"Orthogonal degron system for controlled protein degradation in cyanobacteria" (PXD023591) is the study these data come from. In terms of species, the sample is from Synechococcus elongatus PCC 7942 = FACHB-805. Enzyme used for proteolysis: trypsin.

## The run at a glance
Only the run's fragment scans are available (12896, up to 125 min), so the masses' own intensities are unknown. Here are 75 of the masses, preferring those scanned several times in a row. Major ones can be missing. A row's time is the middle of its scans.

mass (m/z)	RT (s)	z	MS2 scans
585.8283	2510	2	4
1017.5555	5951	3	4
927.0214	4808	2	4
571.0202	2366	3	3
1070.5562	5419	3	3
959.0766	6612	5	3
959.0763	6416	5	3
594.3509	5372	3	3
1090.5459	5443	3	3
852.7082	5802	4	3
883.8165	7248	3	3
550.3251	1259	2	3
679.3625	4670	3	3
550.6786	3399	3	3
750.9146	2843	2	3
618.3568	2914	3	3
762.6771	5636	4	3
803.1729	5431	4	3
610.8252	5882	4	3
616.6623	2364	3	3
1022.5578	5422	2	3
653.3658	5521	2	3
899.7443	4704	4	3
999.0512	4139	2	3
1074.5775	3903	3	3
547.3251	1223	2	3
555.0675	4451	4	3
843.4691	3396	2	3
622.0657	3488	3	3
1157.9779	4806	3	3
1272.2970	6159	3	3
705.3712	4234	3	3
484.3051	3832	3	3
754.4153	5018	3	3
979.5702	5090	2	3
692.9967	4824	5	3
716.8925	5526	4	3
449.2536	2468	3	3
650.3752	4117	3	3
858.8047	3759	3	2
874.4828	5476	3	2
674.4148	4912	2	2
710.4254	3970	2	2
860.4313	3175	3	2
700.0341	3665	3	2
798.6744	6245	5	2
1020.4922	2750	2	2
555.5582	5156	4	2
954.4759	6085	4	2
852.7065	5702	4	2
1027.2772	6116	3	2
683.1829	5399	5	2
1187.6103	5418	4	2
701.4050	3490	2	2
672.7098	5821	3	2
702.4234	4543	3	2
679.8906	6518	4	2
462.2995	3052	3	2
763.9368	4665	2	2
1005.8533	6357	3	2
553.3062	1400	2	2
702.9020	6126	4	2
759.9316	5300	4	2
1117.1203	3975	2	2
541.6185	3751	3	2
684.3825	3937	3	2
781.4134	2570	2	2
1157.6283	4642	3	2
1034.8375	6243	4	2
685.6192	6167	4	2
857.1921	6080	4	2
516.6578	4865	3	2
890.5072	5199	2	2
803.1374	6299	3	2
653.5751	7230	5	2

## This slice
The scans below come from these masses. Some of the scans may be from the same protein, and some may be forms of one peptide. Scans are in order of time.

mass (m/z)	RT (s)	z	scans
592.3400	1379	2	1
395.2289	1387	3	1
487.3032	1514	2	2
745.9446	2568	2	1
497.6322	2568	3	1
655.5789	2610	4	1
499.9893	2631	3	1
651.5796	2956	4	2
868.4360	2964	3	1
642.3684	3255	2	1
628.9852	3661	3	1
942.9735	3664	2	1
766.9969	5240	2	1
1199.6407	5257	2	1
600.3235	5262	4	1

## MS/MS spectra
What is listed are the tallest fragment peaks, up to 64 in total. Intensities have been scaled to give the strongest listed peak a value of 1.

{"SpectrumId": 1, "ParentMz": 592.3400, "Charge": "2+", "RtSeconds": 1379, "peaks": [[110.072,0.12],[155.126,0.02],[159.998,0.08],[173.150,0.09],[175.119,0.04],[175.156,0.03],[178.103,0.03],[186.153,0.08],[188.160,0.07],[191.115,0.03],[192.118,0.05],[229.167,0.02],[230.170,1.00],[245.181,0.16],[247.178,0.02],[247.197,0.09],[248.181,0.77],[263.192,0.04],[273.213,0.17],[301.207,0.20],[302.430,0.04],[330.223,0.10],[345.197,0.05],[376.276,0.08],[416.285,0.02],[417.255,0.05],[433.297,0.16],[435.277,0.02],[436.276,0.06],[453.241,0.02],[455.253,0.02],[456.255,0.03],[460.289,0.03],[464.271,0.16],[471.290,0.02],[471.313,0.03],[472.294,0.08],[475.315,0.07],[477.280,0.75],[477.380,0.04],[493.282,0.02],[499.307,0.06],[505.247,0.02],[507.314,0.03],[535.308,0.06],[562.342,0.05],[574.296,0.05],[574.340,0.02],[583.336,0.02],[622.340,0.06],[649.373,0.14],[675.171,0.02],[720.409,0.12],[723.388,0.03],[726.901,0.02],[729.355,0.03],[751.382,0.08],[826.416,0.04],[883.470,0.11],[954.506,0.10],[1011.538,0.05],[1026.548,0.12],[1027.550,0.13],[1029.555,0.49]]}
Ions assigned: 230.17 whole tag | 273.21 a(1) | 301.21 b(1) | 376.28 y(1) | 433.30 y(2) | 436.28 a(2) | 464.27 b(2) | 507.31 a(3) | 535.31 b(3) | 562.34 y(3) | 583.34 prec-H2O++ | 622.34 b(4) | 649.37 y(4) | 720.41 y(5) | 723.39 a(5) | 751.38 b(5) | 883.47 y(6)
Match: (tmt)-AYASEGK(tmt)
How sure: confident
Source protein: Pilin polypeptide PilA-like (Synpcc7942_0049, Q31S88)

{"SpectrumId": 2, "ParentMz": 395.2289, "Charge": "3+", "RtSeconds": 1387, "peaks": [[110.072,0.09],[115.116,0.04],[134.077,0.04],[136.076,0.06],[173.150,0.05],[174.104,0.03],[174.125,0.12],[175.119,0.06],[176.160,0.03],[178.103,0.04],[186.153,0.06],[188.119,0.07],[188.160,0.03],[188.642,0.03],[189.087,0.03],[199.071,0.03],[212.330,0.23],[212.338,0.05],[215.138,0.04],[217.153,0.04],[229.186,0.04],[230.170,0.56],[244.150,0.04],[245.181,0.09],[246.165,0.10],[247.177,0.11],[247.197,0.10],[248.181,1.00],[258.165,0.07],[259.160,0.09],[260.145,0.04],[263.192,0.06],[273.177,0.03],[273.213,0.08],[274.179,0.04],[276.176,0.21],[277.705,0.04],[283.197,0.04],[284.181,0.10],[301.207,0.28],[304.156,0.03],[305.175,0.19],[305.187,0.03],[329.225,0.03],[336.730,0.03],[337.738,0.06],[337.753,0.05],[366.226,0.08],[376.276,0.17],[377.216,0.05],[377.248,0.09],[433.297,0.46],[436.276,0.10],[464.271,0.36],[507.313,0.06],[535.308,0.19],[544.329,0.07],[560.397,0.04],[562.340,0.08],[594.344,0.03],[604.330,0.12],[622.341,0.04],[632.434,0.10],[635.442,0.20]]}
The same neutral mass as scan 1, in a different charge state and at about the same time. Shared peaks include scan 1's b(1), b(2), b(3), b(4), y(1), y(2) and y(3).
Ions assigned: 136.08 Imm-Y | 188.64 y(1)++ | 217.15 y(2)++ | 230.17 whole tag | 273.21 a(1) | 301.21 b(1) | 376.28 y(1) | 433.30 y(2) | 436.28 a(2) | 464.27 b(2) | 507.31 a(3) | 535.31 b(3) | 544.33 y(3)-H2O | 562.34 y(3) | 594.34 a(4) | 604.33 b(4)-H2O | 622.34 b(4)
Match: (tmt)-AYASEGK(tmt)
How sure: confident
Source protein: Pilin polypeptide PilA-like (Synpcc7942_0049, Q31S88)

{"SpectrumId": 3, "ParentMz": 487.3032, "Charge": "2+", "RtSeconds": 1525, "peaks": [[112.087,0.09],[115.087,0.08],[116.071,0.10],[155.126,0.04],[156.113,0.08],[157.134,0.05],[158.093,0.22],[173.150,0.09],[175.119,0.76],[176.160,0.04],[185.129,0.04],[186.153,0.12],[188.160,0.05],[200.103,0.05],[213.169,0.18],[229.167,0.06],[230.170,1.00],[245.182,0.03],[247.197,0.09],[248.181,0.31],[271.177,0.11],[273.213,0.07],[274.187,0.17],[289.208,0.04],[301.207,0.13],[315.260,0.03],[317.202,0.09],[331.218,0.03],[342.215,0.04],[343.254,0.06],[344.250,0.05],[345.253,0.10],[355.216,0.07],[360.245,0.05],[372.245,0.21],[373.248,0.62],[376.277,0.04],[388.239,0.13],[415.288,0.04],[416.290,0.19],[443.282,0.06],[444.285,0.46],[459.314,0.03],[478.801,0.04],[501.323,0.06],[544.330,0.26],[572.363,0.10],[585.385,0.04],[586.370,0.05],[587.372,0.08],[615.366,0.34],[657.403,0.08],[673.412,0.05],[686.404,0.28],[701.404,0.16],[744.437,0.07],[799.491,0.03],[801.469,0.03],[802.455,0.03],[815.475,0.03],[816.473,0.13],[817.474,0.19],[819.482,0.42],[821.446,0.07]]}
Ions assigned: 112.09 Imm-R-NH3 | 158.09 y(1)-NH3 | 175.12 y(1) | 200.10 int(GAA) | 230.17 whole tag | 271.18 y(2)-NH3 | 289.21 a(1) | 317.20 b(1) | 342.22 y(3)-NH3 | 360.25 a(2) | 388.24 b(2) | 459.31 a(3) | 544.33 b(4) | 586.37 y(6) | 587.37 a(5) | 615.37 b(5) | 657.40 y(7) | 686.40 b(6) | 799.49 b(7)
Match: (tmt)-SAVGAALR
How sure: confident
Source protein: Pilin polypeptide PilA-like (Synpcc7942_0049, Q31S88)

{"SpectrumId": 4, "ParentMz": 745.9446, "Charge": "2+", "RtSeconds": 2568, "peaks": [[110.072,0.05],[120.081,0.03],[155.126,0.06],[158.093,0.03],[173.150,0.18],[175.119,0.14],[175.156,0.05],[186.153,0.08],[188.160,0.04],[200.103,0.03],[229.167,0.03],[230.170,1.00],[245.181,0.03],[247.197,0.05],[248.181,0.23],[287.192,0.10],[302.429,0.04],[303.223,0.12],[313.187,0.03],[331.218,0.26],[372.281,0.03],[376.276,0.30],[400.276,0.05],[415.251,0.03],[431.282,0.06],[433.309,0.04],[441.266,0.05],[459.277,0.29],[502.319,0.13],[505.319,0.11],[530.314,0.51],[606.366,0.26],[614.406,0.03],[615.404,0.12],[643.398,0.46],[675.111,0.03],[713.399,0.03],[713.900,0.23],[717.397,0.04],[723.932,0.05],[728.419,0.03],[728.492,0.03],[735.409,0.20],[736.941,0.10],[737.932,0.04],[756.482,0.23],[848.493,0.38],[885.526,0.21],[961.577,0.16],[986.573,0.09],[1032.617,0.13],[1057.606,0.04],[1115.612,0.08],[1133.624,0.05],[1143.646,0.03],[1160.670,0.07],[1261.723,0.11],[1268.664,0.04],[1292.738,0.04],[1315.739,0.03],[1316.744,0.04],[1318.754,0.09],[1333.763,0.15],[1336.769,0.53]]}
Ions assigned: 200.10 int(QA) | 230.17 whole tag | 303.22 a(1) | 313.19 int(QAI) | 331.22 b(1) | 376.28 y(1) | 431.28 a(2) | 441.27 b(2)-H2O | 459.28 b(2) | 502.32 a(3) | 505.32 y(2) | 530.31 b(3) | 606.37 y(3) | 615.40 a(4) | 643.40 b(4) | 717.40 y(4)-H2O | 728.49 a(5) | 735.41 y(4) | 736.94 prec-H2O++ | 756.48 b(5) | 848.49 y(5) | 885.53 b(6) | 961.58 y(6) | 986.57 b(7) | 1032.62 y(7) | 1115.61 b(8) | 1143.65 y(8)-NH3 | 1160.67 y(8)
Match: (tmt)-TQAILETEK(tmt)
How sure: confident
Source protein: Peptidyl-prolyl cis-trans isomerase (rot, P29820)

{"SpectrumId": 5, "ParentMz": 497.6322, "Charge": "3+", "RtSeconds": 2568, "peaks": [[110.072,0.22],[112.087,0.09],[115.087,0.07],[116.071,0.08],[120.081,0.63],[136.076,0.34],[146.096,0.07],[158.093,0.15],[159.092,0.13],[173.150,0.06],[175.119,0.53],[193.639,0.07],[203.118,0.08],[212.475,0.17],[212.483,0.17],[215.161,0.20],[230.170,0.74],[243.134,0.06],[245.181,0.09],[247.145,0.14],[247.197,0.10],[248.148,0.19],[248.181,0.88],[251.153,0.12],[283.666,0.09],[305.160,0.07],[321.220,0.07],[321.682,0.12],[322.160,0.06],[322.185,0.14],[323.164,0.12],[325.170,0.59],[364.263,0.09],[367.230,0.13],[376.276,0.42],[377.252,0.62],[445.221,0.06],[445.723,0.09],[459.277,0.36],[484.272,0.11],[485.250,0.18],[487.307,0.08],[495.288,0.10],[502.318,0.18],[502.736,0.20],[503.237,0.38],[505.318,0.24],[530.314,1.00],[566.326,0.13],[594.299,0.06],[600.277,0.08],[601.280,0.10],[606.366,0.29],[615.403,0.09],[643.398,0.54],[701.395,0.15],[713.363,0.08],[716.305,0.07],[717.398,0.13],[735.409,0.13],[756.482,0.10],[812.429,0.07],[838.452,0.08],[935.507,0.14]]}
The same neutral mass as scan 4, in a different charge state and at about the same time. The peaks in common include scan 4's b(2), b(3), b(4), b(5), y(1), y(2), y(3) and y(4).
Ions assigned: 230.17 whole tag | 376.28 y(1) | 459.28 b(2) | 487.31 y(2)-H2O | 502.32 a(3) | 505.32 y(2) | 530.31 b(3) | 606.37 y(3) | 615.40 a(4) | 643.40 b(4) | 717.40 y(4)-H2O | 735.41 y(4) | 756.48 b(5)
Match: (tmt)-TQAILETEK(tmt)
How sure: confident
Source protein: Peptidyl-prolyl cis-trans isomerase (rot, P29820)
Likely interfering peptide: (tmt)-HQAIVEVFYR/3 at m/z 497.62, with 175.12 y(1) | 485.25 y(3) | 495.29 b(2) | 566.33 b(3) | 713.36 y(5) | 812.43 y(6)

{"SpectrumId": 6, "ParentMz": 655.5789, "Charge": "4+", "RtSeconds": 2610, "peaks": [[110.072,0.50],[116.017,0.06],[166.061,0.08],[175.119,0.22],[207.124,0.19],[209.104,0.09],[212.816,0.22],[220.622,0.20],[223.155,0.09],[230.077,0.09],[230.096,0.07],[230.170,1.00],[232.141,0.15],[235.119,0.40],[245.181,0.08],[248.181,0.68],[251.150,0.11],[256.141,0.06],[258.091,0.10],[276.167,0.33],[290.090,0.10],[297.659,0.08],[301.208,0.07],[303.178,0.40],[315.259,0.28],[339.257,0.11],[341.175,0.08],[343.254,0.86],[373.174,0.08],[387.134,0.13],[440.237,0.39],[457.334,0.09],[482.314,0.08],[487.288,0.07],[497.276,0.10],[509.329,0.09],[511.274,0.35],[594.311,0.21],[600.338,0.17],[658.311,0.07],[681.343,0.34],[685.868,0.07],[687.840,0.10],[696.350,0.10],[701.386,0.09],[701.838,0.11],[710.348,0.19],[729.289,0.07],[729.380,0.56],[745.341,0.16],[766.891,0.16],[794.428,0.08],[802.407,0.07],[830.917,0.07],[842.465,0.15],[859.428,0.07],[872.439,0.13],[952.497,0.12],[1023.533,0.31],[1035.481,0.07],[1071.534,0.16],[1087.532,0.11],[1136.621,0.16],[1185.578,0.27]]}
Ions assigned: 110.07 Imm-H | 175.12 y(1) | 207.12 int(PH-CO) | 209.10 int(AH) | 220.62 y(4)++ | 223.16 int(HL-CO) | 230.08 int(ND) | 230.10 int(PC(cam)-CO) | 230.17 whole tag | 232.14 y(2) | 235.12 int(PH) | 251.15 int(HL) | 256.14 y(5)++ | 258.09 int(PC(cam)) | 303.18 y(3) | 315.26 a(1) | 341.18 y(7)-CH4SO++ | 343.25 b(1) | 373.17 y(7)++ | 387.13 int(PC(cam)E) | 440.24 y(4) | 511.27 y(5) | 594.31 y(6)-CH4SO | 600.34 b(3) | 658.31 y(6) | 681.34 y(7)-CH4SO | 701.39 a(4) | 701.84 b(10)-NH3++ | 710.35 b(10)++ | 729.29 int(PC(cam)EIND) | 729.38 b(4) | 745.34 y(7) | 766.89 b(11)++ | 794.43 y(8)-CH4SO | 802.41 b(12)++ | 830.92 b(13)++ | 842.47 b(5) | 872.44 b(14)-H2O++ | 952.50 y(10)-CH4SO | 1023.53 y(11)-CH4SO | 1071.53 b(7) | 1087.53 y(11) | 1136.62 y(12)-CH4SO | 1185.58 b(8)
Match: (tmt)-IPC(cam)EINDNPHLAGTLSM(ox)AHAGR
How sure: confident
Source protein: Peptidyl-prolyl cis-trans isomerase (rot, P29820)

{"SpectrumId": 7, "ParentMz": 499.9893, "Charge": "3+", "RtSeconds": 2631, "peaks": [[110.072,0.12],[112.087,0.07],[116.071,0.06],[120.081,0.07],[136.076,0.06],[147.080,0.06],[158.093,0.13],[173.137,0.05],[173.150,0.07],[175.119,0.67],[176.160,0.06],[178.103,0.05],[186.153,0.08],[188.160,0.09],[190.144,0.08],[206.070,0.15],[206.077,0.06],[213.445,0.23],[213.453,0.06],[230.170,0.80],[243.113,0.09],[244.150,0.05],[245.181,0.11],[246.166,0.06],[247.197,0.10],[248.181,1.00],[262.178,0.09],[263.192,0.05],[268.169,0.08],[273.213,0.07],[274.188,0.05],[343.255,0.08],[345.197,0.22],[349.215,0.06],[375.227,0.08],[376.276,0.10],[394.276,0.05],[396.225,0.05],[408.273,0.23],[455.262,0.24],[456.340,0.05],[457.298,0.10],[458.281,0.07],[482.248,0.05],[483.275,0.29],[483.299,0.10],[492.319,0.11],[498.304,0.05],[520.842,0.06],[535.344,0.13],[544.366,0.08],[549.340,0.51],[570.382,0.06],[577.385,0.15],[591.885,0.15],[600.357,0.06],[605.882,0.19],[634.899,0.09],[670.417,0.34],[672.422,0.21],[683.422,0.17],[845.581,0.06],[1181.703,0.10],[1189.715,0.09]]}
Ions assigned: 112.09 Imm-R-NH3 | 158.09 y(1)-NH3 | 175.12 y(1) | 230.17 whole tag | 345.20 b(1) | 396.23 int(PANL) | 408.27 b(3)++ | 458.28 b(2) | 492.32 b(5)++ | 498.30 y(4)-NH3 | 520.84 y(7)++ | 549.34 b(6)++ | 577.39 y(8)++ | 605.88 b(7)++ | 683.42 y(6)
Match: (tmt)-DIK(tmt)PANLLR
How sure: confident
Source protein: Serine/threonine-protein kinase B (Synpcc7942_1294, Q31NP5)

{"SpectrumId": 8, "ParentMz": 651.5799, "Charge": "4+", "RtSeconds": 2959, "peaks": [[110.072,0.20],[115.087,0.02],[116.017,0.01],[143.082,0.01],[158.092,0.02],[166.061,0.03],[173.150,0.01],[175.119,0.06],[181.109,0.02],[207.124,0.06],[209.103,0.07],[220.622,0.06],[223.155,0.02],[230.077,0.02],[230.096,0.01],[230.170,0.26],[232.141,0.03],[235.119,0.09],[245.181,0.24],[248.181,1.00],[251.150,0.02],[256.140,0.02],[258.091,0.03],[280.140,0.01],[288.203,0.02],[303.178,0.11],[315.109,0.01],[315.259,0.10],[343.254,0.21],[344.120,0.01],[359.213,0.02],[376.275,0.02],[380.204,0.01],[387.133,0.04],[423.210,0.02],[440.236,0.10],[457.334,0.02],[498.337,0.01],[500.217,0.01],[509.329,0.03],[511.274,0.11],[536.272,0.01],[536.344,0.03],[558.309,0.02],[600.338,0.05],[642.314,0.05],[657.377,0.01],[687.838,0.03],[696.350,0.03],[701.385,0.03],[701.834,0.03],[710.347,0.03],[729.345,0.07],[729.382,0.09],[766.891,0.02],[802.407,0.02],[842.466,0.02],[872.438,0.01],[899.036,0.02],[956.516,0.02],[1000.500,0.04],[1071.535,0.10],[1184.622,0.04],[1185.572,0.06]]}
Compared with scan 6, this peptide measures about 16.00 Da lighter. The peaks in common include that scan's b(12)++, y(1), y(2), y(3), y(4), y(4)++, y(5) and y(5)++. Moved by the same mass: that scan's y(6) to 642.31, y(7) to 729.35.
Ions assigned: 110.07 Imm-H | 158.09 y(1)-NH3 | 175.12 y(1) | 181.11 int(AH-CO) | 207.12 int(PH-CO) | 209.10 int(AH) | 220.62 y(4)++ | 223.16 int(HL-CO) | 230.08 int(ND) | 230.10 int(PC(cam)-CO) | 230.17 whole tag | 232.14 y(2) | 235.12 int(PH) | 251.15 int(HL) | 256.14 y(5)++ | 258.09 int(PC(cam)) | 280.14 int(AHA) | 303.18 y(3) | 315.26 a(1) | 343.25 b(1) | 344.12 int(NDN) | 387.13 int(PC(cam)E) | 423.21 y(4)-NH3 | 440.24 y(4) | 500.22 int(PC(cam)EI) | 511.27 y(5) | 536.27 y(11)++ | 600.34 b(3) | 642.31 y(6) | 701.39 a(4) | 701.83 b(10)-NH3++ | 710.35 b(10)++ | 729.35 y(7) | 729.38 b(4) | 766.89 b(11)++ | 802.41 b(12)++ | 842.47 b(5) | 872.44 b(14)-H2O++ | 956.52 b(6) | 1000.50 y(10) | 1071.54 b(7) | 1184.62 y(12) | 1185.57 b(8)
Match: (tmt)-IPC(cam)EINDNPHLAGTLSMAHAGR
How sure: confident
Source protein: Peptidyl-prolyl cis-trans isomerase (rot, P29820)

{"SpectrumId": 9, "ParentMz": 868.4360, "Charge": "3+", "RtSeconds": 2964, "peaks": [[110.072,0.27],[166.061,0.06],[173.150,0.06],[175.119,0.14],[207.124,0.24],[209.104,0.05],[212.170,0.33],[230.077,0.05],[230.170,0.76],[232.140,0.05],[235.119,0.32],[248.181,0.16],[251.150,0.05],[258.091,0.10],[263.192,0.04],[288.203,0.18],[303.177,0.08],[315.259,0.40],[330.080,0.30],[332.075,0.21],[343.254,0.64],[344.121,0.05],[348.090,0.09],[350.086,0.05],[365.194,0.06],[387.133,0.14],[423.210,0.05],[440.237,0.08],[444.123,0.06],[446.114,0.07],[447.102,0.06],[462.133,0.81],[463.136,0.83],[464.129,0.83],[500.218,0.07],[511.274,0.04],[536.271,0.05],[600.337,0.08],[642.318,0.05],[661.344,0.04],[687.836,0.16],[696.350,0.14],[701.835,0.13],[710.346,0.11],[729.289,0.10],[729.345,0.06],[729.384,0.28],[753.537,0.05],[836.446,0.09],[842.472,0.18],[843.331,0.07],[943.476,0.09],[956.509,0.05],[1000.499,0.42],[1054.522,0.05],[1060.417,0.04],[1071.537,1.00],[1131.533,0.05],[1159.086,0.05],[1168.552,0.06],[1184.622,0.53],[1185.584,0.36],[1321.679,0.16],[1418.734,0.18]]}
The same neutral mass as scan 8, in a different charge state and at about the same time. Shared peaks include scan 8's y(3), y(4), y(5), y(6), y(7), y(10), y(11)++ and y(12).
Ions assigned: 110.07 Imm-H | 175.12 y(1) | 207.12 int(PH-CO) | 209.10 int(AH) | 230.08 int(ND) | 230.17 whole tag | 232.14 y(2) | 235.12 int(PH) | 251.15 int(HL) | 258.09 int(PC(cam)) | 303.18 y(3) | 315.26 a(1) | 343.25 b(1) | 344.12 int(NDN) | 387.13 int(PC(cam)E) | 423.21 y(4)-NH3 | 440.24 y(4) | 500.22 int(PC(cam)EI) | 511.27 y(5) | 536.27 y(11)++ | 600.34 b(3) | 642.32 y(6) | 661.34 y(13)++ | 701.84 b(10)-NH3++ | 710.35 b(10)++ | 729.29 int(PC(cam)EIND) | 729.35 y(7) | 729.38 b(4) | 842.47 b(5) | 943.48 y(9) | 956.51 b(6) | 1000.50 y(10) | 1071.54 b(7) | 1168.55 b(8)-NH3 | 1184.62 y(12) | 1185.58 b(8) | 1321.68 y(13) | 1418.73 y(14)
Match: (tmt)-IPC(cam)EINDNPHLAGTLSMAHAGR
How sure: confident
Source protein: Peptidyl-prolyl cis-trans isomerase (rot, P29820)

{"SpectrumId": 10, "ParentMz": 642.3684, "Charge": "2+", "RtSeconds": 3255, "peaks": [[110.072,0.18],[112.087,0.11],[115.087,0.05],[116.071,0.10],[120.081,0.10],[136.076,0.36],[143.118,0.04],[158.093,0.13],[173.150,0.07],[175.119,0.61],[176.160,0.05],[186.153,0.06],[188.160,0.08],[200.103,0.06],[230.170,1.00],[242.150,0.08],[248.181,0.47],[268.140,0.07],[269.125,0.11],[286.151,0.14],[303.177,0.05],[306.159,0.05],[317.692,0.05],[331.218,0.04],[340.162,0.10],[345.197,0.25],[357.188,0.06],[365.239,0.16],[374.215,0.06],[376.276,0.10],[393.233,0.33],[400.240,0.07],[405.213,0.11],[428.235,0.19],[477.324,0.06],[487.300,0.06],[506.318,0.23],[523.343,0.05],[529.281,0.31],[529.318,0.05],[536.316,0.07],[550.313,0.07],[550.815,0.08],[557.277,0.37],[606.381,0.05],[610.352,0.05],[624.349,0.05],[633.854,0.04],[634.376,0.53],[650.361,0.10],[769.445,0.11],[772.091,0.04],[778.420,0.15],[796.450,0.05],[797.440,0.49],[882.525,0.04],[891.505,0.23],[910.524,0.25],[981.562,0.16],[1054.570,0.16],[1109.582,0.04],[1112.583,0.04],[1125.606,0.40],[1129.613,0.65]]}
Ions assigned: 112.09 Imm-R-NH3 | 136.08 Imm-Y | 158.09 y(1)-NH3 | 175.12 y(1) | 200.10 int(AQ) | 230.17 whole tag | 242.15 int(LQ) | 286.15 y(2)-NH3 | 303.18 y(2) | 357.19 y(3)-NH3 | 365.24 a(1) | 374.22 y(3) | 393.23 b(1) | 405.21 int(LQY) | 487.30 y(4) | 506.32 b(2) | 606.38 a(3) | 633.85 prec-NH3++ | 634.38 b(3) | 650.36 y(5) | 769.45 a(4) | 778.42 y(6) | 797.44 b(4) | 882.53 a(5) | 891.51 y(7) | 910.52 b(5) | 981.56 b(6)
Match: (tmt)-YLQYLAQR
How sure: confident
Source protein: Pilin polypeptide PilA-like (Synpcc7942_0049, Q31S88)

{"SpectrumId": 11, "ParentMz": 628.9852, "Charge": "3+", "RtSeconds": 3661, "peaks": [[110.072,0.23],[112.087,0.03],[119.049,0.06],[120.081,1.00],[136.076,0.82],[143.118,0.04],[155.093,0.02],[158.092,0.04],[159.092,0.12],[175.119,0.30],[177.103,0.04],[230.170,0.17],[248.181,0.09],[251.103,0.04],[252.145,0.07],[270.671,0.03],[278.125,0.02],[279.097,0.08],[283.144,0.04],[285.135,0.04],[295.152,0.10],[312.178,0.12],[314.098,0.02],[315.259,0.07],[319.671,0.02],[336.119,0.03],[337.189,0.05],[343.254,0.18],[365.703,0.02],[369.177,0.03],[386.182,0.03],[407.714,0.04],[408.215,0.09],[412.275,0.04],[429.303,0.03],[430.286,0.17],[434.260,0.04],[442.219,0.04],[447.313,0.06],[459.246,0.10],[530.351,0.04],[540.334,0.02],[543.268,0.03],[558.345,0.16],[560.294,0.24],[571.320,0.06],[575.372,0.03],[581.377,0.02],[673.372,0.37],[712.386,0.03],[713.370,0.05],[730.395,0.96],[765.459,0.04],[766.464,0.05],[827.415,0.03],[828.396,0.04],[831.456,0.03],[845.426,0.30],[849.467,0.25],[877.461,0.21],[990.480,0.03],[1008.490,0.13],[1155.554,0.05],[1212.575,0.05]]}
Ions assigned: 110.07 Imm-H | 112.09 Imm-R-NH3 | 120.08 Imm-F | 136.08 Imm-Y | 158.09 y(1)-NH3 | 175.12 y(1) | 230.17 whole tag | 251.10 int(YD-CO) | 279.10 int(YD) | 285.14 int(FH) | 295.15 y(2)-NH3 | 312.18 y(2) | 315.26 a(1) | 336.12 int(YDG) | 337.19 y(5)++ | 343.25 b(1) | 365.70 y(6)++ | 386.18 int(TFH) | 412.28 b(2)-H2O | 430.29 b(2) | 442.22 y(3)-NH3 | 459.25 y(3) | 530.35 a(3) | 540.33 b(3)-H2O | 543.27 y(4)-NH3 | 558.35 b(3) | 560.29 y(4) | 673.37 b(4) | 712.39 b(5)-H2O | 713.37 b(5)-NH3 | 730.40 b(5) | 827.42 y(7)-H2O | 828.40 y(7)-NH3 | 845.43 y(7) | 849.47 a(6) | 877.46 b(6) | 990.48 y(8)-H2O | 1008.49 y(8) | 1155.55 b(8) | 1212.58 b(9)
Match: (tmt)-LSQDGFYDGLTFHR
How sure: confident
Source protein: Peptidyl-prolyl cis-trans isomerase (rot, P29820)

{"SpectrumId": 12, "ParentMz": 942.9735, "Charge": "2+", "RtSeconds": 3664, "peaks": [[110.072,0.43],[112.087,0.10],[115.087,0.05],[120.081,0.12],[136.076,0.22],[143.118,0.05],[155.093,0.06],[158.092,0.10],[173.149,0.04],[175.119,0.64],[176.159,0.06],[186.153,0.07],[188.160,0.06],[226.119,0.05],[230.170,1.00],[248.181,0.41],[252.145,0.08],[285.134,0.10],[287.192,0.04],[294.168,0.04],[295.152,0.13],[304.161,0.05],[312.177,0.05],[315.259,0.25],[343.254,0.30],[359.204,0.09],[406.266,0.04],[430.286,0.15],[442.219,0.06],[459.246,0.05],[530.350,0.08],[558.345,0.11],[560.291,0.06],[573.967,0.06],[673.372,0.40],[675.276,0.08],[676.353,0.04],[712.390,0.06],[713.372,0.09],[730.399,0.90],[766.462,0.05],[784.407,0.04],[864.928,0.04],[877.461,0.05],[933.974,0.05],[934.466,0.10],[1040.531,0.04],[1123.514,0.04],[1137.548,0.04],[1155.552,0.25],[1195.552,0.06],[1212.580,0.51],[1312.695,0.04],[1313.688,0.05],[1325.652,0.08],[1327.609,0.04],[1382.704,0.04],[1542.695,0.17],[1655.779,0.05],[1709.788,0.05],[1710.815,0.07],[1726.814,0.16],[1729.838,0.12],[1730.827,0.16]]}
Same neutral mass as scan 11, in a different charge state and at about the same time. The peaks in common include that scan's b(5), b(6), b(8), b(9), y(1), y(2), y(3) and y(4).
Ions assigned: 110.07 Imm-H | 112.09 Imm-R-NH3 | 120.08 Imm-F | 136.08 Imm-Y | 158.09 y(1)-NH3 | 175.12 y(1) | 230.17 whole tag | 285.13 int(FH) | 294.17 y(2)-H2O | 295.15 y(2)-NH3 | 312.18 y(2) | 315.26 a(1) | 343.25 b(1) | 430.29 b(2) | 442.22 y(3)-NH3 | 459.25 y(3) | 530.35 a(3) | 558.35 b(3) | 560.29 y(4) | 673.37 b(4) | 713.37 b(5)-NH3 | 730.40 b(5) | 877.46 b(6) | 933.97 prec-H2O++ | 934.47 prec-NH3++ | 1040.53 b(7) | 1137.55 b(8)-H2O | 1155.55 b(8) | 1195.55 b(9)-NH3 | 1212.58 b(9) | 1325.65 b(10) | 1327.61 y(11) | 1542.70 y(13)
Match: (tmt)-LSQDGFYDGLTFHR
How sure: confident
Source protein: Peptidyl-prolyl cis-trans isomerase (rot, P29820)

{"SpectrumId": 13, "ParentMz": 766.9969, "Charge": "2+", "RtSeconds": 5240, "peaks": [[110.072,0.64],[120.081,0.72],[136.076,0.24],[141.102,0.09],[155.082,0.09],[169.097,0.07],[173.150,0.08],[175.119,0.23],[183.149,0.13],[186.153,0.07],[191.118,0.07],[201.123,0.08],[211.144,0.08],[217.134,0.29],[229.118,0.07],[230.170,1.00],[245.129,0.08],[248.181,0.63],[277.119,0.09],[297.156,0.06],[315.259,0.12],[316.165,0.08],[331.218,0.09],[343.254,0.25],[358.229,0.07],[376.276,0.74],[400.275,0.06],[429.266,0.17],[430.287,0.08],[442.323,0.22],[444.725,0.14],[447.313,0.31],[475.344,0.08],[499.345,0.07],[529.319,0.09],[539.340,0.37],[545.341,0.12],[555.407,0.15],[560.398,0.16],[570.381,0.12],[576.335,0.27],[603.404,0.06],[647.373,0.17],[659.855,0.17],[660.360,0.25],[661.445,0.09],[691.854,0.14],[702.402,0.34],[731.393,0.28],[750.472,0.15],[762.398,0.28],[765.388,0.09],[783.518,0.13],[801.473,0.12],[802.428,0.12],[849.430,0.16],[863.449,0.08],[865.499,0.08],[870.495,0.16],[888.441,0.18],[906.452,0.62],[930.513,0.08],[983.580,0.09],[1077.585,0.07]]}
Ions assigned: 120.08 Imm-F | 230.17 whole tag | 315.26 a(1) | 343.25 b(1) | 376.28 y(1) | 442.32 b(2) | 475.34 y(2) | 555.41 b(3) | 603.40 y(4) | 750.47 y(5) | 783.52 b(5) | 865.50 y(6)
Match: (tmt)-LVLIDFGAVK(tmt)
How sure: confident
Source protein: Serine/threonine-protein kinase B (Synpcc7942_1294, Q31NP5)
Likely interfering peptide: (tmt)-ELGMPIIM(ox)HDFLTAGFTANTTLAK(tmt)/4 at m/z 767.42, with 447.31 y(2) | 529.32 b(3) | 560.40 y(3) | 660.36 b(4) | 661.45 y(4) | 870.50 b(6) | 983.58 b(7)

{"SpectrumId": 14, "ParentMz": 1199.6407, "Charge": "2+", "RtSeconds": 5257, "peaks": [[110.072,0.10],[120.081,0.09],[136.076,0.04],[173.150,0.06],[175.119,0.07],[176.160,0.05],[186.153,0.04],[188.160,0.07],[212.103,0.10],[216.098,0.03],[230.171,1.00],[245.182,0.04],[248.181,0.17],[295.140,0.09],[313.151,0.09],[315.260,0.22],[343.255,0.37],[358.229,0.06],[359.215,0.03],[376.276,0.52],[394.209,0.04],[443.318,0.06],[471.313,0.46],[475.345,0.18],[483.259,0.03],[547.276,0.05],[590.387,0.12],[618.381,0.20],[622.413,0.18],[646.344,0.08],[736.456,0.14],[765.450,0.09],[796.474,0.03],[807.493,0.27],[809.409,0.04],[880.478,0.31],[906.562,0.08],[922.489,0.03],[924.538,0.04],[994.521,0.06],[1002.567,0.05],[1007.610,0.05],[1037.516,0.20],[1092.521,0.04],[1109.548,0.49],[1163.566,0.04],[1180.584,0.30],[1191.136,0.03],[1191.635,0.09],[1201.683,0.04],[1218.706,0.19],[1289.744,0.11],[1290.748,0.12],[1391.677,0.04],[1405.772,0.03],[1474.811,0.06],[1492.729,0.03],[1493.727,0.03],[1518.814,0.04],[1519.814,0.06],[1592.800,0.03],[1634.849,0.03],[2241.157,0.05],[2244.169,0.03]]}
Ions assigned: 120.08 Imm-F | 212.10 int(PN) | 216.10 int(NT) | 230.17 whole tag | 295.14 int(PNT-H2O) | 313.15 int(PNT) | 315.26 a(1) | 343.26 b(1) | 376.28 y(1) | 443.32 a(2) | 471.31 b(2) | 475.35 y(2) | 483.26 int(PNTVA) | 590.39 a(3) | 618.38 b(3) | 622.41 y(3) | 736.46 y(4) | 765.45 b(4) | 807.49 y(5) | 880.48 b(5) | 906.56 y(6) | 994.52 b(6) | 1007.61 y(7) | 1092.52 b(7)-NH3 | 1109.55 b(7) | 1163.57 b(8)-NH3 | 1180.58 b(8) | 1191.14 prec-NH3++ | 1191.64 prec-NH3++ M+1 | 1201.68 y(9)-NH3 | 1218.71 y(9) | 1289.74 y(10) | 1290.75 y(10) M+1 | 1391.68 b(10) | 1492.73 b(11) | 1493.73 b(11) M+1 | 1518.81 y(12) | 1519.81 y(12) M+1
Match: (tmt)-LQFFDNDAPNTVANFVK(tmt)
How sure: confident
Source protein: Peptidyl-prolyl cis-trans isomerase (rot, P29820)

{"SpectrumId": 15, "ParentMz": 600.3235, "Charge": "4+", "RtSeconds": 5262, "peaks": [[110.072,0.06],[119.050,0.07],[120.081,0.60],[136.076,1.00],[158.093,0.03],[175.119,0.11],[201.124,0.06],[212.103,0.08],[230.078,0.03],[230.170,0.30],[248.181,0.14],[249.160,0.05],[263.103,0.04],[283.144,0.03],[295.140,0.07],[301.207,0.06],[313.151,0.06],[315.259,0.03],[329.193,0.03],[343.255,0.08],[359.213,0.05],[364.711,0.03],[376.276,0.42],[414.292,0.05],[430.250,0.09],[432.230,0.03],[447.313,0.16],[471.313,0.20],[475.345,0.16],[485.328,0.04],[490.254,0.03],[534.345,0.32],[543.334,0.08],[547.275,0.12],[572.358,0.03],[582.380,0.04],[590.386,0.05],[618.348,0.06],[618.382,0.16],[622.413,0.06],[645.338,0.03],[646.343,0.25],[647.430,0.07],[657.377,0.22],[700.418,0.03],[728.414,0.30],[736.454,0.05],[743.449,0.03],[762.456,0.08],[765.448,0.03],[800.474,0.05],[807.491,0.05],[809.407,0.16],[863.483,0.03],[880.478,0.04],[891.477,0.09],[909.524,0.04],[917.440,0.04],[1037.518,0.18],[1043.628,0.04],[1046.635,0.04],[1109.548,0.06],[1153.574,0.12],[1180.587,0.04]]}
The same neutral mass as scan 14, at another charge and at about the same time. The peaks in common include scan 14's b(5), b(7), b(8), y(1), y(2), y(3), y(4) and y(5).
Ions assigned: 120.08 Imm-F | 230.17 whole tag | 295.14 int(PNT-H2O) | 313.15 int(PNT) | 315.26 a(1) | 343.26 b(1) | 376.28 y(1) | 471.31 b(2) | 475.35 y(2) | 590.39 a(3) | 618.38 b(3) | 622.41 y(3) | 736.45 y(4) | 765.45 b(4) | 807.49 y(5) | 880.48 b(5) | 1109.55 b(7) | 1180.59 b(8)
Match: (tmt)-LQFFDNDAPNTVANFVK(tmt)
How sure: confident
Source protein: Peptidyl-prolyl cis-trans isomerase (rot, P29820)
Likely interfering peptide: (tmt)-AEINAYFDISAK(tmt)/3 at m/z 600.67, with 430.25 b(2) | 447.31 y(2) | 534.35 y(3) | 543.33 b(3) | 647.43 y(4) | 657.38 b(4) | 728.41 b(5) | 762.46 y(5) | 891.48 b(6) | 909.52 y(6) | 1153.57 b(8)

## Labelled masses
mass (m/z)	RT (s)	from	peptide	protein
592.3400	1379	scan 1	(tmt)-AYASEGK(tmt)	Pilin polypeptide PilA-like (Q31S88)
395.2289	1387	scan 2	(tmt)-AYASEGK(tmt)	Pilin polypeptide PilA-like (Q31S88)
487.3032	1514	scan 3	(tmt)-SAVGAALR	Pilin polypeptide PilA-like (Q31S88)
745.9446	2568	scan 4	(tmt)-TQAILETEK(tmt)	rot
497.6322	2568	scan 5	(tmt)-TQAILETEK(tmt)	rot
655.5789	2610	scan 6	(tmt)-IPC(cam)EINDNPHLAGTLSM(ox)AHAGR	rot
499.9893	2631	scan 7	(tmt)-DIK(tmt)PANLLR	Serine/threonine-protein kinase B (Q31NP5)
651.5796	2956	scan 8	(tmt)-IPC(cam)EINDNPHLAGTLSMAHAGR	rot
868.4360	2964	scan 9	(tmt)-IPC(cam)EINDNPHLAGTLSMAHAGR	rot
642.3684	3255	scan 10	(tmt)-YLQYLAQR	Pilin polypeptide PilA-like (Q31S88)
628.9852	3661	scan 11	(tmt)-LSQDGFYDGLTFHR	rot
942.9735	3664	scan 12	(tmt)-LSQDGFYDGLTFHR	rot
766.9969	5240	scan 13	(tmt)-LVLIDFGAVK(tmt)	Serine/threonine-protein kinase B (Q31NP5)
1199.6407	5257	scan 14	(tmt)-LQFFDNDAPNTVANFVK(tmt)	rot
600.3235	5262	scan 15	(tmt)-LQFFDNDAPNTVANFVK(tmt)	rot

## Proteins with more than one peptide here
- Scans 1, 2, 3 and 10: 3 peptides of Pilin polypeptide PilA-like (Synpcc7942_0049, Q31S88). These scans cover residues 9-16 and 57-71 of its 144 residues.
- Scans 4, 5, 6, 8, 9, 11, 12, 14 and 15: 4 peptides of Peptidyl-prolyl cis-trans isomerase (rot, P29820). These scans cover residues 2-10, 15-45 and 69-90 of its 145 residues.
- Scans 7 and 13: 2 peptides of Serine/threonine-protein kinase B (Synpcc7942_1294, Q31NP5). These scans cover residues 163-171 and 178-187 of its 522 residues.